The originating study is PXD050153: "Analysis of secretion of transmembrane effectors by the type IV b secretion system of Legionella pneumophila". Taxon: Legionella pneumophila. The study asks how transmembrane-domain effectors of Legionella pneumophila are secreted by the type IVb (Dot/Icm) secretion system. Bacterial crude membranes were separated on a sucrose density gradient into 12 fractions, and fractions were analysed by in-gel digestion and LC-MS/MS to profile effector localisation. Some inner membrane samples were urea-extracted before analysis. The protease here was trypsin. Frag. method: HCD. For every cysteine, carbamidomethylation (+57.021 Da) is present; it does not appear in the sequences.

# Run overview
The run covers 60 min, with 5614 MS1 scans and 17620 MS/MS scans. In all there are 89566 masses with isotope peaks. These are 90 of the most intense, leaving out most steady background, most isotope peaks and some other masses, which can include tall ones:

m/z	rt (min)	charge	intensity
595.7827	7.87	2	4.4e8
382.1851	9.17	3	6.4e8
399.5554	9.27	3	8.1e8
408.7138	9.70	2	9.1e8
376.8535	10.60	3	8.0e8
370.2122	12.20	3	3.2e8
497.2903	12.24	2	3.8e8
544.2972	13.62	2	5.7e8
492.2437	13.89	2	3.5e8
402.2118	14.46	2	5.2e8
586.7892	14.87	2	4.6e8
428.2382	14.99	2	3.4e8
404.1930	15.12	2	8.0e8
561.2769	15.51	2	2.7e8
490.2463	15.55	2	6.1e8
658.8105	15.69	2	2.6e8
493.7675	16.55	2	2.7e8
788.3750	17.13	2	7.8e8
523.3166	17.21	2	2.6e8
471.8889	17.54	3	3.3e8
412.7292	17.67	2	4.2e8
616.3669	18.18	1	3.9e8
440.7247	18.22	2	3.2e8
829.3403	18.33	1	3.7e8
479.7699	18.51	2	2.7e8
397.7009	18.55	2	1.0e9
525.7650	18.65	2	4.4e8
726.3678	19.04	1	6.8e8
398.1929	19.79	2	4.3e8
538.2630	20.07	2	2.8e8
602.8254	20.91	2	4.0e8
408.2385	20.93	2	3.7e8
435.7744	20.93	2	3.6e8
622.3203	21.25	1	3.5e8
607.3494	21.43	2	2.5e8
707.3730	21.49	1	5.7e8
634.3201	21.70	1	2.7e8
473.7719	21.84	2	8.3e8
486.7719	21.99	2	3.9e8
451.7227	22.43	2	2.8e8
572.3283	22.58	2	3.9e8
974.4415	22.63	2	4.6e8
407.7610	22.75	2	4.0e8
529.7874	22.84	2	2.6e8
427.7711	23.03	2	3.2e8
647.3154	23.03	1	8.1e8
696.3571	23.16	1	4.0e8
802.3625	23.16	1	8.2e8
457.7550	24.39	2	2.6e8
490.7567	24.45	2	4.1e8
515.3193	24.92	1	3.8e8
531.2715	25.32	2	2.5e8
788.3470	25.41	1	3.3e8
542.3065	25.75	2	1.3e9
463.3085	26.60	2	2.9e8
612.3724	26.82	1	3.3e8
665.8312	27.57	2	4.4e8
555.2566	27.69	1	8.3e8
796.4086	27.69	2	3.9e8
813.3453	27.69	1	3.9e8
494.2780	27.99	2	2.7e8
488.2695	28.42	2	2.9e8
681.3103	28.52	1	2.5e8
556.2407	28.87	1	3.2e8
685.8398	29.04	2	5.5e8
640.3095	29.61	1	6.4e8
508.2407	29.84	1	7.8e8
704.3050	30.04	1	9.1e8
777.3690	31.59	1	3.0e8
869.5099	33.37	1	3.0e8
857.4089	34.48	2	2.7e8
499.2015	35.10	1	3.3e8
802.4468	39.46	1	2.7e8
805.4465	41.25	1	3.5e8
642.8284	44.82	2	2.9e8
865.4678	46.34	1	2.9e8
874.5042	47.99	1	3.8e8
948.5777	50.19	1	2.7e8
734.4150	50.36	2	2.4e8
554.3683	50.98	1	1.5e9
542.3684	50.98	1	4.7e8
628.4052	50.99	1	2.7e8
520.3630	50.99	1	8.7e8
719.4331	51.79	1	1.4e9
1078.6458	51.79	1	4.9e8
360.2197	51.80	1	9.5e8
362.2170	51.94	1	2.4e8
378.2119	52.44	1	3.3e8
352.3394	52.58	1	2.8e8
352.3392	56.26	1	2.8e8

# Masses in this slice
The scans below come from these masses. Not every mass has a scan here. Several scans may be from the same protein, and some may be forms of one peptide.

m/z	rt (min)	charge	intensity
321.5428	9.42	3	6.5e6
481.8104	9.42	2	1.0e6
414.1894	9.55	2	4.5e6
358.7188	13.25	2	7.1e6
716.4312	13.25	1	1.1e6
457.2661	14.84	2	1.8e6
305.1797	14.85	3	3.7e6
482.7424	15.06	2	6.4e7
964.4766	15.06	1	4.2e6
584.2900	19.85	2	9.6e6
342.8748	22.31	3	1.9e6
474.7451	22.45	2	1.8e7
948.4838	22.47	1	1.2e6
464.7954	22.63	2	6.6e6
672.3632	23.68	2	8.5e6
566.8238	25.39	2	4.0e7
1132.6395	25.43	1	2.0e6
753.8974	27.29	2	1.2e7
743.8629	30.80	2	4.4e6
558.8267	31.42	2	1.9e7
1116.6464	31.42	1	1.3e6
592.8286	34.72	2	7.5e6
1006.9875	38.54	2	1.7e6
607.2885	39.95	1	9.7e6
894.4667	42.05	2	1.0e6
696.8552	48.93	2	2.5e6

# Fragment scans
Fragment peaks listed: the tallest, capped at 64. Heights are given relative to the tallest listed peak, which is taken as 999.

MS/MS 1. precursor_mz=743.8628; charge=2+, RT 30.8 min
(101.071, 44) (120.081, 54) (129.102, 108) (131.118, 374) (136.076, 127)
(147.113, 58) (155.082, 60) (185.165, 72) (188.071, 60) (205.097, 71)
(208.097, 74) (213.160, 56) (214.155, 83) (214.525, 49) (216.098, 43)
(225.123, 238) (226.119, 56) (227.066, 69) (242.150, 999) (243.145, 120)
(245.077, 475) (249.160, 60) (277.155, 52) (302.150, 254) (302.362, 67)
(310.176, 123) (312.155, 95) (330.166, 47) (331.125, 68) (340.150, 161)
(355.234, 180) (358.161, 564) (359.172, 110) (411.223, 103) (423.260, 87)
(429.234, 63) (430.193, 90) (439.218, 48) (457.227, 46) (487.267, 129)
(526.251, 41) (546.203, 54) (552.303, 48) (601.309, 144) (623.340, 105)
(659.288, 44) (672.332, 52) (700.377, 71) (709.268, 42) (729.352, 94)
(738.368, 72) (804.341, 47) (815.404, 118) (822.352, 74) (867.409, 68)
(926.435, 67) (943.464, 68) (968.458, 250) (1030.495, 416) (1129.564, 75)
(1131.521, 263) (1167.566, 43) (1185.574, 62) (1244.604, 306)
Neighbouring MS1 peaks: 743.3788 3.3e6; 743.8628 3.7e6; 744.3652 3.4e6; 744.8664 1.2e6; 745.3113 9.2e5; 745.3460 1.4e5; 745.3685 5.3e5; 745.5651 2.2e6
Rank 1: EDLVSQDVNKGPW (confident, 99%)
Peak assignments: 205.097 is y1; 302.150 is y2; 359.172 is y3; 487.267 is y4; 601.309 is y5; 700.377 is y6; 815.404 is y7; 943.464 is y8; 1030.495 is y9; 1129.564 is y10; 245.077 is b2; 358.161 is b3; 457.227 is b4; 1185.574 is b11; 926.435 is y8-NH3; 227.066 is b2-H2O; 340.150 is b3-H2O; 439.218 is b4-H2O; 526.251 is b5-H2O; 1167.566 is b11-H2O; 330.166 is a3; 429.234 is a4; 331.125 is SQD internal; 430.193 is VSQD internal; 101.071 is immonium Q

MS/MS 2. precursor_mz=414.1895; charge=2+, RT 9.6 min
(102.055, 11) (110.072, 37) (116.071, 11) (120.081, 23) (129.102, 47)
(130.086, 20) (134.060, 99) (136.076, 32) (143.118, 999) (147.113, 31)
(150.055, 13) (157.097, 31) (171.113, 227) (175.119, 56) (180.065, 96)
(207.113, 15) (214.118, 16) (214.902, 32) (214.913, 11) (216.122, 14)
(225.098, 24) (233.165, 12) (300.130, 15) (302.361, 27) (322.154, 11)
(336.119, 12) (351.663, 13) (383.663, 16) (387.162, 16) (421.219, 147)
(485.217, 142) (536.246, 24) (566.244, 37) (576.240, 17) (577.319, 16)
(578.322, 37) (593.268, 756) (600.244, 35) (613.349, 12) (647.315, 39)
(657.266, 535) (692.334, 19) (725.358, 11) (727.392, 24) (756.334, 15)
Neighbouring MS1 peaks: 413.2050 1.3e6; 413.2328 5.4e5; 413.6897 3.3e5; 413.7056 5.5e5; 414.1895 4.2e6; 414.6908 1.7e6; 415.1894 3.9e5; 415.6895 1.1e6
Rank 1: AVGDYM[+15.9949]R (confident, 99%)
Peak assignments: 175.119 is y1; 322.154 is y2; 485.217 is y3; 600.244 is y4; 657.266 is y5; 756.334 is y6; 171.113 is b2; 421.219 is y3-CH4SO; 536.246 is y4-CH4SO; 593.268 is y5-CH4SO; 692.334 is y6-CH4SO; 143.118 is a2; 129.102 is VG-CO internal; 157.097 is VG internal; 336.119 is GDY internal; 136.076 is immonium Y

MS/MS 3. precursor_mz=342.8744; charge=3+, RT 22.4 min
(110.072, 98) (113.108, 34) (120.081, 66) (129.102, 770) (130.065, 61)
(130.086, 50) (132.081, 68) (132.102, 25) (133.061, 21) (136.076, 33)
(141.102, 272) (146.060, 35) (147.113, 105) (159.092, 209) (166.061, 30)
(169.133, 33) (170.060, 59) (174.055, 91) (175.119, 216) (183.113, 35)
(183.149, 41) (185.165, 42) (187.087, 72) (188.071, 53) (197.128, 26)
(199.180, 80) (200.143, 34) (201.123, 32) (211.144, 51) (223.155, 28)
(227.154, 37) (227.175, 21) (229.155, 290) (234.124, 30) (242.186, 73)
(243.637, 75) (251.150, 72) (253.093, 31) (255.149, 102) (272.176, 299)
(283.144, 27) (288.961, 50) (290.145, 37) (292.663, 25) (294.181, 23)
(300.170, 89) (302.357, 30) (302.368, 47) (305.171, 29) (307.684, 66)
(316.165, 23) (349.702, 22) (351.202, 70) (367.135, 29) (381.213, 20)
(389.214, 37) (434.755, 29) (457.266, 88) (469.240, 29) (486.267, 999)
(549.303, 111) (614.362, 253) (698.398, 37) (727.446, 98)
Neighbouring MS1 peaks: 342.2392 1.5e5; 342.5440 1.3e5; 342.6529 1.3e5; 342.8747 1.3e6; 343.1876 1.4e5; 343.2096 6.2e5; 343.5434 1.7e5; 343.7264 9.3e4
Rank 1: LWLKPVDR (confident, 99%)
Peak assignments: 175.119 is y1; 290.145 is y2; 389.214 is y3; 486.267 is y4; 243.637 is y4^2; 614.362 is y5; 307.684 is y5^2; 727.446 is y6; 457.266 is y7^2; 300.170 is b2; 469.240 is y4-NH3; 272.176 is a2; 169.133 is PV-CO internal; 197.128 is PV internal; 242.186 is LK internal; 159.092 is immonium W

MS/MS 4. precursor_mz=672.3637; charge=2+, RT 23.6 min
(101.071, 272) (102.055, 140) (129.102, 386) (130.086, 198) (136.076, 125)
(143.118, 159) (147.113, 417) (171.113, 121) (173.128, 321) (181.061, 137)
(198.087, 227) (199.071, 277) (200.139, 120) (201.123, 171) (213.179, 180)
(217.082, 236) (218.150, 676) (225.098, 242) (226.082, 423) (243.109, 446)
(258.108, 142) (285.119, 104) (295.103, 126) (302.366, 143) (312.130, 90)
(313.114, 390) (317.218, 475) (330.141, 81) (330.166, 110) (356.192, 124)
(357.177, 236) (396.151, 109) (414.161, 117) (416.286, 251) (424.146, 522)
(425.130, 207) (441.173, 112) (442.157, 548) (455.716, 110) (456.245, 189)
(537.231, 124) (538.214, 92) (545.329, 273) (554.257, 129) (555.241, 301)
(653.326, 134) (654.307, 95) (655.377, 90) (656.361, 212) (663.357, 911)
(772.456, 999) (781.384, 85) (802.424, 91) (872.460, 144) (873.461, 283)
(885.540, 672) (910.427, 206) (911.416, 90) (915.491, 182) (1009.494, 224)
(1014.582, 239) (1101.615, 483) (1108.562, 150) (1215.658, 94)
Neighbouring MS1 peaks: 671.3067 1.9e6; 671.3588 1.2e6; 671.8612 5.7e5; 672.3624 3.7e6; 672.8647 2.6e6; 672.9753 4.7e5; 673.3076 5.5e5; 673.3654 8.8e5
Rank 1: QNSELVQEVVAK (confident, 99%)
Peak assignments: 147.113 is y1; 218.150 is y2; 317.218 is y3; 416.286 is y4; 545.329 is y5; 772.456 is y7; 885.540 is y8; 1014.582 is y9; 1101.615 is y10; 1215.658 is y11; 243.109 is b2; 330.141 is b3; 129.102 is y1-H2O; 130.086 is y1-NH3; 200.139 is y2-H2O; 201.123 is y2-NH3; 655.377 is y6-H2O; 656.361 is y6-NH3; 225.098 is b2-H2O; 226.082 is b2-NH3; 312.130 is b3-H2O; 313.114 is b3-NH3; 441.173 is b4-H2O; 442.157 is b4-NH3; 554.257 is b5-H2O; 555.241 is b5-NH3; 653.326 is b6-H2O; 654.307 is b6-NH3; 781.384 is b7-H2O; 910.427 is b8-H2O; 911.416 is b8-NH3; 1009.494 is b9-H2O; 1108.562 is b10-H2O; 101.071 is a1; 663.357 is prec-H2O^2; 143.118 is VA-CO internal; 171.113 is VA internal; 199.071 is SE-H2O internal; 217.082 is SE internal; 258.108 is QE internal; 330.166 is SEL internal; 357.177 is VQE internal; 456.245 is VQEV internal; 102.055 is immonium E

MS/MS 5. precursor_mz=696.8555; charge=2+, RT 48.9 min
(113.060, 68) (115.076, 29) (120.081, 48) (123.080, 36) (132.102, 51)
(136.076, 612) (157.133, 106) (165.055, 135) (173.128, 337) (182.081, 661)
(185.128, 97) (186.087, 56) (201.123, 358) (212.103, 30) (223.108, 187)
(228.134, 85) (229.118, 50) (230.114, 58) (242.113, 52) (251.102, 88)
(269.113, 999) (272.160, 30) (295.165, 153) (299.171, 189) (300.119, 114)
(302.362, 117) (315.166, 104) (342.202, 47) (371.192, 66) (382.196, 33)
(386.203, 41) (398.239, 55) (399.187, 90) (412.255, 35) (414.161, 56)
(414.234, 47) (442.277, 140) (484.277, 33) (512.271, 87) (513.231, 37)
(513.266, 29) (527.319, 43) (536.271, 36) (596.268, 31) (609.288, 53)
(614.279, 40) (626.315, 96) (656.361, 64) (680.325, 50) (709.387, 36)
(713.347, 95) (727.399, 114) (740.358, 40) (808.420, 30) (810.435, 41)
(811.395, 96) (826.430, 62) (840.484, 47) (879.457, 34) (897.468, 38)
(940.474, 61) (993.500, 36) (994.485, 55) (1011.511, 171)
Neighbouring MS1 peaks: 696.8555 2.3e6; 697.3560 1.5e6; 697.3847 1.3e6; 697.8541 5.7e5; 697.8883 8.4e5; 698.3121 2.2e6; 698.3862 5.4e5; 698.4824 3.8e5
Rank 1: no reliable match

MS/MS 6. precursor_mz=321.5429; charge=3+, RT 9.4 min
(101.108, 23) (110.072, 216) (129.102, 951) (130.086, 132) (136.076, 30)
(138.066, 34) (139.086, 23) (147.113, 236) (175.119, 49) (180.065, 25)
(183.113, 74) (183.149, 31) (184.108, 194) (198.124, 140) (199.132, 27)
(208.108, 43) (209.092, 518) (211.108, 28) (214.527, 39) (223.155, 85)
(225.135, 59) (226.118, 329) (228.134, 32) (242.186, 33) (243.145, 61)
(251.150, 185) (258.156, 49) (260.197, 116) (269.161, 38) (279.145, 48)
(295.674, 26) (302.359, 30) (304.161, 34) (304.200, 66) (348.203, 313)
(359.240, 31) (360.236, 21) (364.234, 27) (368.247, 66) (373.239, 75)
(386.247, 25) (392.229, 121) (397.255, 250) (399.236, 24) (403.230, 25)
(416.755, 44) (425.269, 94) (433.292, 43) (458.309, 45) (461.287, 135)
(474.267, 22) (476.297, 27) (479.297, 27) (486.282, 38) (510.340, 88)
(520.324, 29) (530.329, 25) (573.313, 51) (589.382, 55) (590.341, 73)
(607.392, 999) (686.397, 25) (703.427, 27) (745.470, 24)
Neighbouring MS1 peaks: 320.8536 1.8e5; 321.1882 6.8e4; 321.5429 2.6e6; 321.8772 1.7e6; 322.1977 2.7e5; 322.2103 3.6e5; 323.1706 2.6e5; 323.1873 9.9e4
Rank 1: INKPIHIK (confident, 99%)
Peak assignments: 147.113 is y1; 260.197 is y2; 397.255 is y3; 199.132 is y3^2; 510.340 is y4; 607.392 is y5; 304.200 is y5^2; 368.247 is y6^2; 425.269 is y7^2; 228.134 is b2; 703.427 is b6; 129.102 is y1-H2O; 130.086 is y1-NH3; 242.186 is y2-H2O; 416.755 is y7-NH3^2; 211.108 is b2-NH3; 686.397 is b6-NH3; 348.203 is PIH internal; 364.234 is IHI internal; 461.287 is PIHI internal; 476.297 is KPIH internal; 101.108 is immonium K; 110.072 is immonium H

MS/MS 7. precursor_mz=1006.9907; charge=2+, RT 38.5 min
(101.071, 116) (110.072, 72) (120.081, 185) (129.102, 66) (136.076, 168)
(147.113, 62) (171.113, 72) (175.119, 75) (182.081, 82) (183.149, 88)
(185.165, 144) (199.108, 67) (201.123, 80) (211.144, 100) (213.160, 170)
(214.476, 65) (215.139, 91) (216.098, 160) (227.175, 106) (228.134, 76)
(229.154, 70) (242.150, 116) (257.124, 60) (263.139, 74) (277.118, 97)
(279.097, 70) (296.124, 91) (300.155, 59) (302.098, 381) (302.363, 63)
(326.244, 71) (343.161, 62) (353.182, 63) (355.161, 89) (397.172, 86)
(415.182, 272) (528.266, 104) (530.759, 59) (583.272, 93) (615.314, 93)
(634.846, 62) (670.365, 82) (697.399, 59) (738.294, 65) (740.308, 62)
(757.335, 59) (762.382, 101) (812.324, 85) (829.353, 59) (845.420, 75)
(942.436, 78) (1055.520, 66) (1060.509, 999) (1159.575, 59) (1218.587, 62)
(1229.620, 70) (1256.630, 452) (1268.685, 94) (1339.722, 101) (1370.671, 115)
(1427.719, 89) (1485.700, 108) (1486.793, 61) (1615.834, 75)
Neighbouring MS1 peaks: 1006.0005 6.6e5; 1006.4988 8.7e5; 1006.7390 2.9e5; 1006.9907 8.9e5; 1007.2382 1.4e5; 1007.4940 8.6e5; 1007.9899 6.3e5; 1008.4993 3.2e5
Rank 1: DDALLDNPVPGEEMTAGIR (probable, 90%)
Peak assignments: 175.119 is y1; 1060.509 is y10; 530.759 is y10^2; 1159.575 is y11; 1256.630 is y12; 1370.671 is y13; 1485.700 is y14; 302.098 is b3; 415.182 is b4; 528.266 is b5; 757.335 is b7; 397.172 is b4-H2O; 740.308 is b7-NH3; 242.150 is AGI internal; 300.155 is DAL internal; 343.161 is LDN internal

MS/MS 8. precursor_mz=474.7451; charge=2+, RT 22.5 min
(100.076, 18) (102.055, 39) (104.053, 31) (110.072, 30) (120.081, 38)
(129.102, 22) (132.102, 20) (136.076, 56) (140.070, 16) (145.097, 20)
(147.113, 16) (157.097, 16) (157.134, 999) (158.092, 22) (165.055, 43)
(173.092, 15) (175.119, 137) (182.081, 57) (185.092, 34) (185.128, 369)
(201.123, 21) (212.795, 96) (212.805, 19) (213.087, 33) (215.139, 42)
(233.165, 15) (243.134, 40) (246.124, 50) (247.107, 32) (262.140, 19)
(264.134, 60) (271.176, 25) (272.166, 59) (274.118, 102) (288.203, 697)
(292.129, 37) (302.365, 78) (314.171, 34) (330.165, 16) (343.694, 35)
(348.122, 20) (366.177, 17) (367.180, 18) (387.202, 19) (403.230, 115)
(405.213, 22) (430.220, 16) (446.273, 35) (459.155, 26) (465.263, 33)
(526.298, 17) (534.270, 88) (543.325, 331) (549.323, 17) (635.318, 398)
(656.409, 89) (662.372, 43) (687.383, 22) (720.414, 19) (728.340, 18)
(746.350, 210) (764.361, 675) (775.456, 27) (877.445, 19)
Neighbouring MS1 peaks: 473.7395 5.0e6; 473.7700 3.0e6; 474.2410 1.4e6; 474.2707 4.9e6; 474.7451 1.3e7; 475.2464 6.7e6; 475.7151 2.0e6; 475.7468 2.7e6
Rank 1: ALETMDLR (confident, 99%)
Peak assignments: 175.119 is y1; 288.203 is y2; 403.230 is y3; 534.270 is y4; 635.318 is y5; 764.361 is y6; 877.445 is y7; 185.128 is b2; 314.171 is b3; 158.092 is y1-NH3; 271.176 is y2-NH3; 746.350 is y6-H2O; 430.220 is y7-H2O^2; 157.134 is a2; 215.139 is LE-CO internal; 243.134 is LE internal; 348.122 is TMD internal; 102.055 is immonium E; 104.053 is immonium M

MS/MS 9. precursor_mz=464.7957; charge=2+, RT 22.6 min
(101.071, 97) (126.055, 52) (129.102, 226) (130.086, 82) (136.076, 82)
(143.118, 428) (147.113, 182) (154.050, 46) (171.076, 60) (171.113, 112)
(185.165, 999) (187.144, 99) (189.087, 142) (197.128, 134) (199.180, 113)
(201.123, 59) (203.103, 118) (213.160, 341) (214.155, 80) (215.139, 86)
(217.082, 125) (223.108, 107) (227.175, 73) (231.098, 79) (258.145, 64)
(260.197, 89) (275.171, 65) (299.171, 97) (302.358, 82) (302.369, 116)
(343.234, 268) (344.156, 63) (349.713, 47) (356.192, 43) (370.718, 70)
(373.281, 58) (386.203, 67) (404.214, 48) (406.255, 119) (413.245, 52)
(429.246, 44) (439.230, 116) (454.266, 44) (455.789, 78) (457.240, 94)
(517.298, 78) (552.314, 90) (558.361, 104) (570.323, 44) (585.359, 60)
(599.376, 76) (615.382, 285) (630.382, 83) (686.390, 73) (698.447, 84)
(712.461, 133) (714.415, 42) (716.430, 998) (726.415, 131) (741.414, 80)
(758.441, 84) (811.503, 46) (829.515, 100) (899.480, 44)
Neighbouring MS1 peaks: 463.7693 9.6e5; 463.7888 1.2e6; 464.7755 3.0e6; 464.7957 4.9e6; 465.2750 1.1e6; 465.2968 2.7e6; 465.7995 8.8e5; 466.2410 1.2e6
Rank 1: VLTGGGALLK (confident, 99%)
Peak assignments: 147.113 is y1; 260.197 is y2; 373.281 is y3; 558.361 is y6; 615.382 is y7; 716.430 is y8; 829.515 is y9; 213.160 is b2; 129.102 is y1-H2O; 130.086 is y1-NH3; 349.713 is y8-H2O^2; 811.503 is y9-H2O; 406.255 is y9-H2O^2; 185.165 is a2; 455.789 is prec-H2O^2; 187.144 is LT-CO internal; 197.128 is LT-H2O internal; 199.180 is LL-CO internal; 215.139 is LT internal; 227.175 is LL internal; 299.171 is GGAL internal

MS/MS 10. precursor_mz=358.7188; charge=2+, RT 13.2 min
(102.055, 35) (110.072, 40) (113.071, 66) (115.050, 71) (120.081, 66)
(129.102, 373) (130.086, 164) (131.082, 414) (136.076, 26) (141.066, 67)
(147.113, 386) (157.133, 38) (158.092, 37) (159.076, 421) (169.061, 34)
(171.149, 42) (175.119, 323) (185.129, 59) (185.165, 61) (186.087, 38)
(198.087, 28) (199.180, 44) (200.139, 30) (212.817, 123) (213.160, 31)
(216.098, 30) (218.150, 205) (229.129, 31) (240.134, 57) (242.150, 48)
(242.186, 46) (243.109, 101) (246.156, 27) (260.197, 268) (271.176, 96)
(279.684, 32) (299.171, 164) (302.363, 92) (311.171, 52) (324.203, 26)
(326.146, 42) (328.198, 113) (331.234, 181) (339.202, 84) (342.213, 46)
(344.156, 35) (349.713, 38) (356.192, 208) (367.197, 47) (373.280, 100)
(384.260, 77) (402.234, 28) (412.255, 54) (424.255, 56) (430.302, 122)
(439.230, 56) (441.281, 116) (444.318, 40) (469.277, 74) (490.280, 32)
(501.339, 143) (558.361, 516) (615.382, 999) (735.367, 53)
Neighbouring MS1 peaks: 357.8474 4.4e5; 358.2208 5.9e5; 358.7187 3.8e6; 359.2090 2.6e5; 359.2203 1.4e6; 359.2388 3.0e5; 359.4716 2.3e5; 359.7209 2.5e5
Relative to scan 9, the neutral mass is about 212.15 Da lighter. Shared peaks include scan 9's y1, y2, y3, y6 and y7.
Rank 1: TGGGALLK (confident, 99%)
Peak assignments: 147.113 is y1; 260.197 is y2; 373.280 is y3; 444.318 is y4; 501.339 is y5; 558.361 is y6; 279.684 is y6^2; 615.382 is y7; 159.076 is b2; 216.098 is b3; 344.156 is b5; 129.102 is y1-H2O; 130.086 is y1-NH3; 242.186 is y2-H2O; 141.066 is b2-H2O; 198.087 is b3-H2O; 326.146 is b5-H2O; 439.230 is b6-H2O; 131.082 is a2; 349.713 is prec-H2O^2; 115.050 is GG internal; 157.133 is AL-CO internal; 185.129 is AL internal; 186.087 is GGA internal; 242.150 is GAL internal; 243.109 is GGGA internal; 299.171 is GGAL internal

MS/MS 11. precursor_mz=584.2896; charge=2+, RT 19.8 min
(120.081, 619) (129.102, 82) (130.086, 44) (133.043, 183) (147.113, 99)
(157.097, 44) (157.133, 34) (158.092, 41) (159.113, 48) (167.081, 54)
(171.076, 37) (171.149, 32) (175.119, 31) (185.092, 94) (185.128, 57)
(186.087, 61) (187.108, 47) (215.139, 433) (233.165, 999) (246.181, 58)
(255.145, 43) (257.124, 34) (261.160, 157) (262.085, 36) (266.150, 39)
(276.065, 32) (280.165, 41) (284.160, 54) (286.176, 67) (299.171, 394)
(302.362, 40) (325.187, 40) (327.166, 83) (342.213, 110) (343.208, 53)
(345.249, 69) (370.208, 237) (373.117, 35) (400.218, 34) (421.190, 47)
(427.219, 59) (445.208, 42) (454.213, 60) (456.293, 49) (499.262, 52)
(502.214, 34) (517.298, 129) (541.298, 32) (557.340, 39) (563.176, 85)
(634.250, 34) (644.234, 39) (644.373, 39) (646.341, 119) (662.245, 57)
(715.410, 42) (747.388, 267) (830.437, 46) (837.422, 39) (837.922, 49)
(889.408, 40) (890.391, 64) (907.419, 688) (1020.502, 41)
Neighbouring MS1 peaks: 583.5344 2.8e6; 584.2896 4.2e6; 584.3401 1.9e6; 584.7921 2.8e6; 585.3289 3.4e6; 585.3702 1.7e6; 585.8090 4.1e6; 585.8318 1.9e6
Rank 1: FICTEGDVVK (confident, 99%)
Peak assignments: 147.113 is y1; 246.181 is y2; 345.249 is y3; 517.298 is y5; 646.341 is y6; 747.388 is y7; 907.419 is y8; 454.213 is y8^2; 1020.502 is y9; 261.160 is b2; 421.190 is b3; 129.102 is y1-H2O; 130.086 is y1-NH3; 889.408 is y8-H2O; 890.391 is y8-NH3; 445.208 is y8-H2O^2; 233.165 is a2; 262.085 is CT internal; 120.081 is immonium F; 133.043 is immonium C(cam)

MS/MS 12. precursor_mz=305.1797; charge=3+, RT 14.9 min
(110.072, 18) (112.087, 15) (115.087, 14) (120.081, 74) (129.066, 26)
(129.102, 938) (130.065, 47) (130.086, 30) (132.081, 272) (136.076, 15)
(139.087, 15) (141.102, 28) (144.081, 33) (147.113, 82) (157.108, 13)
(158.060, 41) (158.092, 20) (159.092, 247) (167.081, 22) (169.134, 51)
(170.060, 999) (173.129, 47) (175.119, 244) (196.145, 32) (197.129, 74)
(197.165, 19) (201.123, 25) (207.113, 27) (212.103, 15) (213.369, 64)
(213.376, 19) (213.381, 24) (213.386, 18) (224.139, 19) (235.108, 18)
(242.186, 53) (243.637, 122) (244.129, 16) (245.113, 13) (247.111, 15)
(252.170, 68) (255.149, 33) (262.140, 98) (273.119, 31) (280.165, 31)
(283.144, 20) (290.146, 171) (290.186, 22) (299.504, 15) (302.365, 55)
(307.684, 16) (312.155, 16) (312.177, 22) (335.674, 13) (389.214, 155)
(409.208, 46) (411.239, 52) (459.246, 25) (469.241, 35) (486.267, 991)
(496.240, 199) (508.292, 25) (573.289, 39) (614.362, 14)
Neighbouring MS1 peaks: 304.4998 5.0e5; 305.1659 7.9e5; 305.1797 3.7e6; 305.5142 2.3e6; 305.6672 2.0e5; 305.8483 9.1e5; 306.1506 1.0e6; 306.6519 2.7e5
Relative to scan 3, the neutral mass is about 113.08 Da lighter. Shared peaks include that scan's y1, y2, y3, y4, y4^2, y5 and y5^2.
Rank 1: WLKPVDR (confident, 99%)
Peak assignments: 175.119 is y1; 290.146 is y2; 389.214 is y3; 486.267 is y4; 243.637 is y4^2; 614.362 is y5; 307.684 is y5^2; 157.108 is y1-H2O; 158.092 is y1-NH3; 273.119 is y2-NH3; 469.241 is y4-NH3; 411.239 is b3-NH3; 508.292 is b4-NH3; 299.504 is prec-NH3^3; 312.155 is PVD internal; 112.087 is immonium R-NH3; 159.092 is immonium W

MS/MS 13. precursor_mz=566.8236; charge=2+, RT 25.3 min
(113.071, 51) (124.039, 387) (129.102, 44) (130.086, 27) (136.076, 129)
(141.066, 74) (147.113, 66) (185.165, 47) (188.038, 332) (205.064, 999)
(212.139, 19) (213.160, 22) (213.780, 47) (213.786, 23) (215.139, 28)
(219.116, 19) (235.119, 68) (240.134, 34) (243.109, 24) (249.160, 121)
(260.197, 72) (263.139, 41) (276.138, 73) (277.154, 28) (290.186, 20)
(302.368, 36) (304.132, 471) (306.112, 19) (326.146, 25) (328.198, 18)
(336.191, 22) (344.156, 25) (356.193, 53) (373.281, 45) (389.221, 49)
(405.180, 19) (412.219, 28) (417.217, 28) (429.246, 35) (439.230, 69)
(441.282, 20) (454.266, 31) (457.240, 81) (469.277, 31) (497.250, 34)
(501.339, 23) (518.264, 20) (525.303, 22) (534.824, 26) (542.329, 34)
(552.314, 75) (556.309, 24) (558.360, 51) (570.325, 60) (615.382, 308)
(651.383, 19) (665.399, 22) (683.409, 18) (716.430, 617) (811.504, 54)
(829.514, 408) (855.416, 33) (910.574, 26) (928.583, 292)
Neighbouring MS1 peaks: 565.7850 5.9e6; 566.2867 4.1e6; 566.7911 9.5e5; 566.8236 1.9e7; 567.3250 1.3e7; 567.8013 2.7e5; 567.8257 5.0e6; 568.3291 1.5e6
Relative to scan 9, this peptide measures about 204.06 Da heavier. Recurring here: that scan's y1, y2, y3, y6, y7, y8 and y9. Moved by the same mass: scan 9's b2 to 417.217 (b4 here).
Rank 1: GM[+15.9949]VLTGGGALLK (confident, 99%)
Peak assignments: 147.113 is y1; 260.197 is y2; 373.281 is y3; 501.339 is y5; 558.360 is y6; 615.382 is y7; 716.430 is y8; 829.514 is y9; 928.583 is y10; 205.064 is b2; 304.132 is b3; 417.217 is b4; 518.264 is b5; 129.102 is y1-H2O; 130.086 is y1-NH3; 811.504 is y9-H2O; 910.574 is y10-H2O; 141.066 is b2-CH4SO; 240.134 is b3-CH4SO; 454.266 is b5-CH4SO; 276.138 is a3; 389.221 is a4; 534.824 is prec-CH4SO^2; 185.165 is VL-CO internal; 213.160 is VL internal; 215.139 is LT internal; 243.109 is GGGA internal

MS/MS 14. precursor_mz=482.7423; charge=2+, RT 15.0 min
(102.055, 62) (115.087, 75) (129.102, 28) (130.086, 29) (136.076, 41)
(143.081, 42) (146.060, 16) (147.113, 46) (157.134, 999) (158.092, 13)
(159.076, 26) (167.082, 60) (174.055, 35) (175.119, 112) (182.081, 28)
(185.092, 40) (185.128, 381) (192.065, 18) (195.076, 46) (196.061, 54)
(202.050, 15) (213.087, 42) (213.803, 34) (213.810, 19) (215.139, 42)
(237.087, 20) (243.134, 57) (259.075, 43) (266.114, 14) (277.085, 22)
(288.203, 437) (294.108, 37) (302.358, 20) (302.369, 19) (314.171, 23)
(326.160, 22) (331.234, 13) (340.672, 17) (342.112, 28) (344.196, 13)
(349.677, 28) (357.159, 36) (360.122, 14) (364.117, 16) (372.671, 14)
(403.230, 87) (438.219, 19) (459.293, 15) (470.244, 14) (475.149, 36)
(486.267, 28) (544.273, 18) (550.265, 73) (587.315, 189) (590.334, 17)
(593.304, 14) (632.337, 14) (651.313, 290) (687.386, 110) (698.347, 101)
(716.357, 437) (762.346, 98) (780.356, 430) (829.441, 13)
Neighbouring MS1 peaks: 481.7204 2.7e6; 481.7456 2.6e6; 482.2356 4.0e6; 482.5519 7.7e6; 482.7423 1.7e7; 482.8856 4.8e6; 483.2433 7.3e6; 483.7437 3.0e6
Relative to scan 8, this peptide measures about 15.99 Da heavier. The peaks in common include scan 8's b2, b3, y1, y2 and y3. Moved by the same mass: scan 8's y4 to 550.265, y5 to 651.313, y6 to 780.356.
Rank 1: ALETM[+15.9949]DLR (confident, 99%)
Peak assignments: 175.119 is y1; 288.203 is y2; 403.230 is y3; 550.265 is y4; 651.313 is y5; 326.160 is y5^2; 780.356 is y6; 185.128 is b2; 314.171 is b3; 158.092 is y1-NH3; 486.267 is y4-CH4SO; 587.315 is y5-CH4SO; 716.357 is y6-CH4SO; 762.346 is y6-H2O; 829.441 is y7-CH4SO; 438.219 is y7-H2O^2; 157.134 is a2; 215.139 is LE-CO internal; 243.134 is LE internal; 364.117 is TM[+15.9949]D internal; 102.055 is immonium E

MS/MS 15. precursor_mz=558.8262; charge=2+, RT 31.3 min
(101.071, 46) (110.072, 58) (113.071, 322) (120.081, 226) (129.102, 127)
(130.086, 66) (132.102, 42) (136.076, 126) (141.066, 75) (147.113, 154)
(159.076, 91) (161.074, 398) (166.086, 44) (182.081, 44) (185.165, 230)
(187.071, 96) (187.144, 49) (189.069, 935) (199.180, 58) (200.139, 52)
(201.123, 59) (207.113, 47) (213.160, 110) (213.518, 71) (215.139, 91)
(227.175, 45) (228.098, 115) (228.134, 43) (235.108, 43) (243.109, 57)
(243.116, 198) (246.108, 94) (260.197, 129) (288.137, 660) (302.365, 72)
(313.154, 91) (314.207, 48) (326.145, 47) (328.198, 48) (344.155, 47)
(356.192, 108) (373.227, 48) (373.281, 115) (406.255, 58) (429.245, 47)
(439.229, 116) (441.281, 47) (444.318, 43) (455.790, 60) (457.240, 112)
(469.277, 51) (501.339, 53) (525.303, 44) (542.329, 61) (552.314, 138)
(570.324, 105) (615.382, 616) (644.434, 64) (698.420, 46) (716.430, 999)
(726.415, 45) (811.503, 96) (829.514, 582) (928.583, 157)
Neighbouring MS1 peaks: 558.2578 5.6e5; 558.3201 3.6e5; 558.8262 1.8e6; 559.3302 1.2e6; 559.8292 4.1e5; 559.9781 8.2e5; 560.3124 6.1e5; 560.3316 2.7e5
Compared with scan 13, this peptide measures about 15.99 Da lighter. The peaks in common include scan 13's y1, y2, y3, y5, y7, y8, y9 and y10. Moved by the same mass: scan 13's b2 to 189.069, b3 to 288.137.
Rank 1: GMVLTGGGALLK (confident, 99%)
Peak assignments: 147.113 is y1; 260.197 is y2; 373.281 is y3; 444.318 is y4; 501.339 is y5; 615.382 is y7; 716.430 is y8; 829.514 is y9; 928.583 is y10; 189.069 is b2; 288.137 is b3; 129.102 is y1-H2O; 130.086 is y1-NH3; 698.420 is y8-H2O; 811.503 is y9-H2O; 406.255 is y9-H2O^2; 455.790 is y10-H2O^2; 161.074 is a2; 141.066 is TG-H2O internal; 159.076 is TG internal; 185.165 is VL-CO internal; 187.144 is LT-CO internal; 199.180 is LL-CO internal; 213.160 is VL internal; 215.139 is LT internal; 227.175 is LL internal; 243.109 is GGGA internal; 314.207 is VLT internal

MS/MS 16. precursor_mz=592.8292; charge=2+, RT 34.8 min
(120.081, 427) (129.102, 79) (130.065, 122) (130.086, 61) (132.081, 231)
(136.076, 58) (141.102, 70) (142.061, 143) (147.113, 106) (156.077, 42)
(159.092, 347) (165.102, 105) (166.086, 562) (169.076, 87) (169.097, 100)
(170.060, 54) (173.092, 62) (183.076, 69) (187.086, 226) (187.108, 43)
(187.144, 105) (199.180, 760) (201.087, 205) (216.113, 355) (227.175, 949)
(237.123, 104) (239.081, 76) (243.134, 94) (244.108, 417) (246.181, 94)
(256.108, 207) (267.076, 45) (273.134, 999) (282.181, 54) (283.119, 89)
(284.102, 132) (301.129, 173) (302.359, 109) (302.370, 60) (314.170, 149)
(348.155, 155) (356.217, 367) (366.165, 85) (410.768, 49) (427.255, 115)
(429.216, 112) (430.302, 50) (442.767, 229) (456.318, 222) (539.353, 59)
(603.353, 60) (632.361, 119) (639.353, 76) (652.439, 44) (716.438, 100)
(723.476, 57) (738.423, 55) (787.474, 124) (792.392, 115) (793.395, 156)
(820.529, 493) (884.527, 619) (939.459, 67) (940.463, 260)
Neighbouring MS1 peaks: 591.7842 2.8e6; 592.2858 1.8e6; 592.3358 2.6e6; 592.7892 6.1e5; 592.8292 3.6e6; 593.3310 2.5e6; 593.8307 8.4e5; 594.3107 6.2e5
Rank 1: NWPAIM[+15.9949]PIVK (confident, 99%)
Peak assignments: 147.113 is y1; 246.181 is y2; 456.318 is y4; 603.353 is y5; 716.438 is y6; 787.474 is y7; 884.527 is y8; 442.767 is y8^2; 301.129 is b2; 129.102 is y1-H2O; 130.086 is y1-NH3; 539.353 is y5-CH4SO; 652.439 is y6-CH4SO; 723.476 is y7-CH4SO; 820.529 is y8-CH4SO; 410.768 is y8-CH4SO^2; 283.119 is b2-H2O; 284.102 is b2-NH3; 273.134 is a2; 282.181 is PAI internal; 429.216 is PAIM[+15.9949] internal; 639.353 is PAIM[+15.9949]PI internal; 159.092 is immonium W

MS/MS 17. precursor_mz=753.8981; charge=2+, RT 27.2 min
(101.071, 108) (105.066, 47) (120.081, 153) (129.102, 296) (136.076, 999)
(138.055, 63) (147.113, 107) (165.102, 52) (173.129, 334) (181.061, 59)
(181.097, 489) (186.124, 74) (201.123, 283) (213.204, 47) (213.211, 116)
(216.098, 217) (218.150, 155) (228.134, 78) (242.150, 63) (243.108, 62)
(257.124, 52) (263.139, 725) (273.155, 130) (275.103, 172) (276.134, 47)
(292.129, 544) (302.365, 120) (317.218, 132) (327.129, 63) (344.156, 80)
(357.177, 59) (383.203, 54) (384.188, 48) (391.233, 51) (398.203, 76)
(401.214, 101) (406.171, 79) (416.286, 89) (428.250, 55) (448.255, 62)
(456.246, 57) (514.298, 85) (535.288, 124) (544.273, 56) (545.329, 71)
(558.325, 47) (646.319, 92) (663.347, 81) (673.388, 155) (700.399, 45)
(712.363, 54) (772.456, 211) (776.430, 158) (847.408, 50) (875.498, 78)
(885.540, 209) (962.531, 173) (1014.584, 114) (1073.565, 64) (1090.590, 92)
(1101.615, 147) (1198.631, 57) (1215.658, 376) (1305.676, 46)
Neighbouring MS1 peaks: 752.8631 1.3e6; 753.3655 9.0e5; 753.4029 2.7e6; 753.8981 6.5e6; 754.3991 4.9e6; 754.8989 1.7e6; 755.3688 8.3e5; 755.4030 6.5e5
Against scan 4, the neutral mass is about 163.07 Da heavier. Shared peaks include that scan's y3, y4, y5, y7, y8, y9, y10 and y11. Shifted by that mass: that scan's b2 to 406.171 (b3 here).
Rank 1: YQNSELVQEVVAK (probable, 90%)
Peak assignments: 147.113 is y1; 218.150 is y2; 317.218 is y3; 416.286 is y4; 545.329 is y5; 673.388 is y6; 772.456 is y7; 885.540 is y8; 1014.584 is y9; 1101.615 is y10; 1215.658 is y11; 292.129 is b2; 406.171 is b3; 129.102 is y1-H2O; 201.123 is y2-NH3; 1198.631 is y11-NH3; 275.103 is b2-NH3; 228.134 is VQ internal; 243.108 is QN internal; 357.177 is VQE internal; 456.246 is VQEV internal; 101.071 is immonium Q; 136.076 is immonium Y

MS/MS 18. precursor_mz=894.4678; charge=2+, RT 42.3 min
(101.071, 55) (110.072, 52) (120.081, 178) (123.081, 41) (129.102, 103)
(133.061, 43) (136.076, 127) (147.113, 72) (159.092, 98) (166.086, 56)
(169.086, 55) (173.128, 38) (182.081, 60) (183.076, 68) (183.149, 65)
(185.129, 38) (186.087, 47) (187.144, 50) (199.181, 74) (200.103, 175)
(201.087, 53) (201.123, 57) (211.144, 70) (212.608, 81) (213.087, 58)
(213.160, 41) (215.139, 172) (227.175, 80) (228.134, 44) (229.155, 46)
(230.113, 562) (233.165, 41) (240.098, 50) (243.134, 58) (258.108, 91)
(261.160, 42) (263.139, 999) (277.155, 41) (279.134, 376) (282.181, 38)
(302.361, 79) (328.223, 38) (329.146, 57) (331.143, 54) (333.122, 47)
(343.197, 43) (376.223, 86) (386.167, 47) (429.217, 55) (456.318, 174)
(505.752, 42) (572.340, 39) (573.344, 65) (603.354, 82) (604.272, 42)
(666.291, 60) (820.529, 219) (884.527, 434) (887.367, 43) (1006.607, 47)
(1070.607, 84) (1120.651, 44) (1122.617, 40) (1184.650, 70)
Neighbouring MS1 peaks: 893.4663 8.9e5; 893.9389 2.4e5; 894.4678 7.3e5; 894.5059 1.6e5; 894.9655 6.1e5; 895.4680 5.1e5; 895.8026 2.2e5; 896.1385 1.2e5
Against scan 16, the neutral mass is about 603.28 Da heavier. Recurring here: scan 16's y1, y4, y5 and y8.
Rank 1: AQEQFNWPAIM[+15.9949]PIVK (probable, 90%)
Peak assignments: 147.113 is y1; 456.318 is y4; 603.354 is y5; 884.527 is y8; 1070.607 is y9; 1184.650 is y10; 200.103 is b2; 329.146 is b3; 604.272 is b5; 129.102 is y1-H2O; 229.155 is y2-NH3; 820.529 is y8-CH4SO; 1006.607 is y9-CH4SO; 1120.651 is y10-CH4SO; 183.076 is b2-NH3; 887.367 is b7-NH3; 282.181 is PAI internal; 386.167 is QEQ internal; 429.217 is PAIM[+15.9949] internal; 101.071 is immonium Q; 120.081 is immonium F; 159.092 is immonium W

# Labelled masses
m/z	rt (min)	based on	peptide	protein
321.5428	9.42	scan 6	INKPIHIK	DUF4442 domain-containing protein (A0AAN5TAH2)
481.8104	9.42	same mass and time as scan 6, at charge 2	INKPIHIK	DUF4442 domain-containing protein (A0AAN5TAH2)
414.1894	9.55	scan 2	AVGDYM[+15.9949]R	dotM
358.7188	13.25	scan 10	TGGGALLK	Cell shape-determining protein MreB (A0A0C9N220)
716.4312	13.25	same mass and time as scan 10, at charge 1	TGGGALLK	Cell shape-determining protein MreB (A0A0C9N220)
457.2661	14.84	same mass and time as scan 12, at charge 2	WLKPVDR	dotM
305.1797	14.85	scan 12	WLKPVDR	dotM
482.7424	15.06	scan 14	ALETM[+15.9949]DLR	Cell shape-determining protein MreB (A0A0C9N220)
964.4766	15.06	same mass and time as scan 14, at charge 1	ALETM[+15.9949]DLR	Cell shape-determining protein MreB (A0A0C9N220)
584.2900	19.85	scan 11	FICTEGDVVK	DUF4442 domain-containing protein (A0AAN5TAH2)
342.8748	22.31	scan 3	LWLKPVDR	dotM
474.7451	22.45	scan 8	ALETMDLR	Cell shape-determining protein MreB (A0A0C9N220)
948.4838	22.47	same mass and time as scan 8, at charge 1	ALETMDLR	Cell shape-determining protein MreB (A0A0C9N220)
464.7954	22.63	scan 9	VLTGGGALLK	Cell shape-determining protein MreB (A0A0C9N220)
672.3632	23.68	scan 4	QNSELVQEVVAK	dotM
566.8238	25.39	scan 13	GM[+15.9949]VLTGGGALLK	Cell shape-determining protein MreB (A0A0C9N220)
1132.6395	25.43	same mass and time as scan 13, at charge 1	GM[+15.9949]VLTGGGALLK	Cell shape-determining protein MreB (A0A0C9N220)
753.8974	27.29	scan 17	YQNSELVQEVVAK	dotM
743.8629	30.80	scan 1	EDLVSQDVNKGPW	dotM
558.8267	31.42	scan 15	GMVLTGGGALLK	Cell shape-determining protein MreB (A0A0C9N220)
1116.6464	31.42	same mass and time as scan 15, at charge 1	GMVLTGGGALLK	Cell shape-determining protein MreB (A0A0C9N220)
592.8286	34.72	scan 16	NWPAIM[+15.9949]PIVK	dotM
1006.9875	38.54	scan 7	DDALLDNPVPGEEMTAGIR	dotM
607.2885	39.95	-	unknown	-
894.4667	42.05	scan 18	AQEQFNWPAIM[+15.9949]PIVK	dotM
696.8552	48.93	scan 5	unknown	-

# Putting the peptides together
- Scans 1, 2, 3, 4, 7, 12, 16, 17 and 18: 9 peptides of Type 4 apparatus protein DotM (dotM, Q5ZYC7). These scans cover residues 92-98, 132-159, 178-196, 268-280 and 307-314 of its 380 residues.
- Scans 6 and 11: 2 peptides of DUF4442 domain-containing protein (JBK99_08360, A0AAN5TAH2). These scans cover residues 103-112 and 125-132 of its 157 residues.
- Scans 8, 9, 10, 13, 14 and 15: 4 peptides of Cell shape-determining protein MreB (mreB_1, A0A0C9N220). These scans cover residues 288-299 and 330-337 of its 345 residues.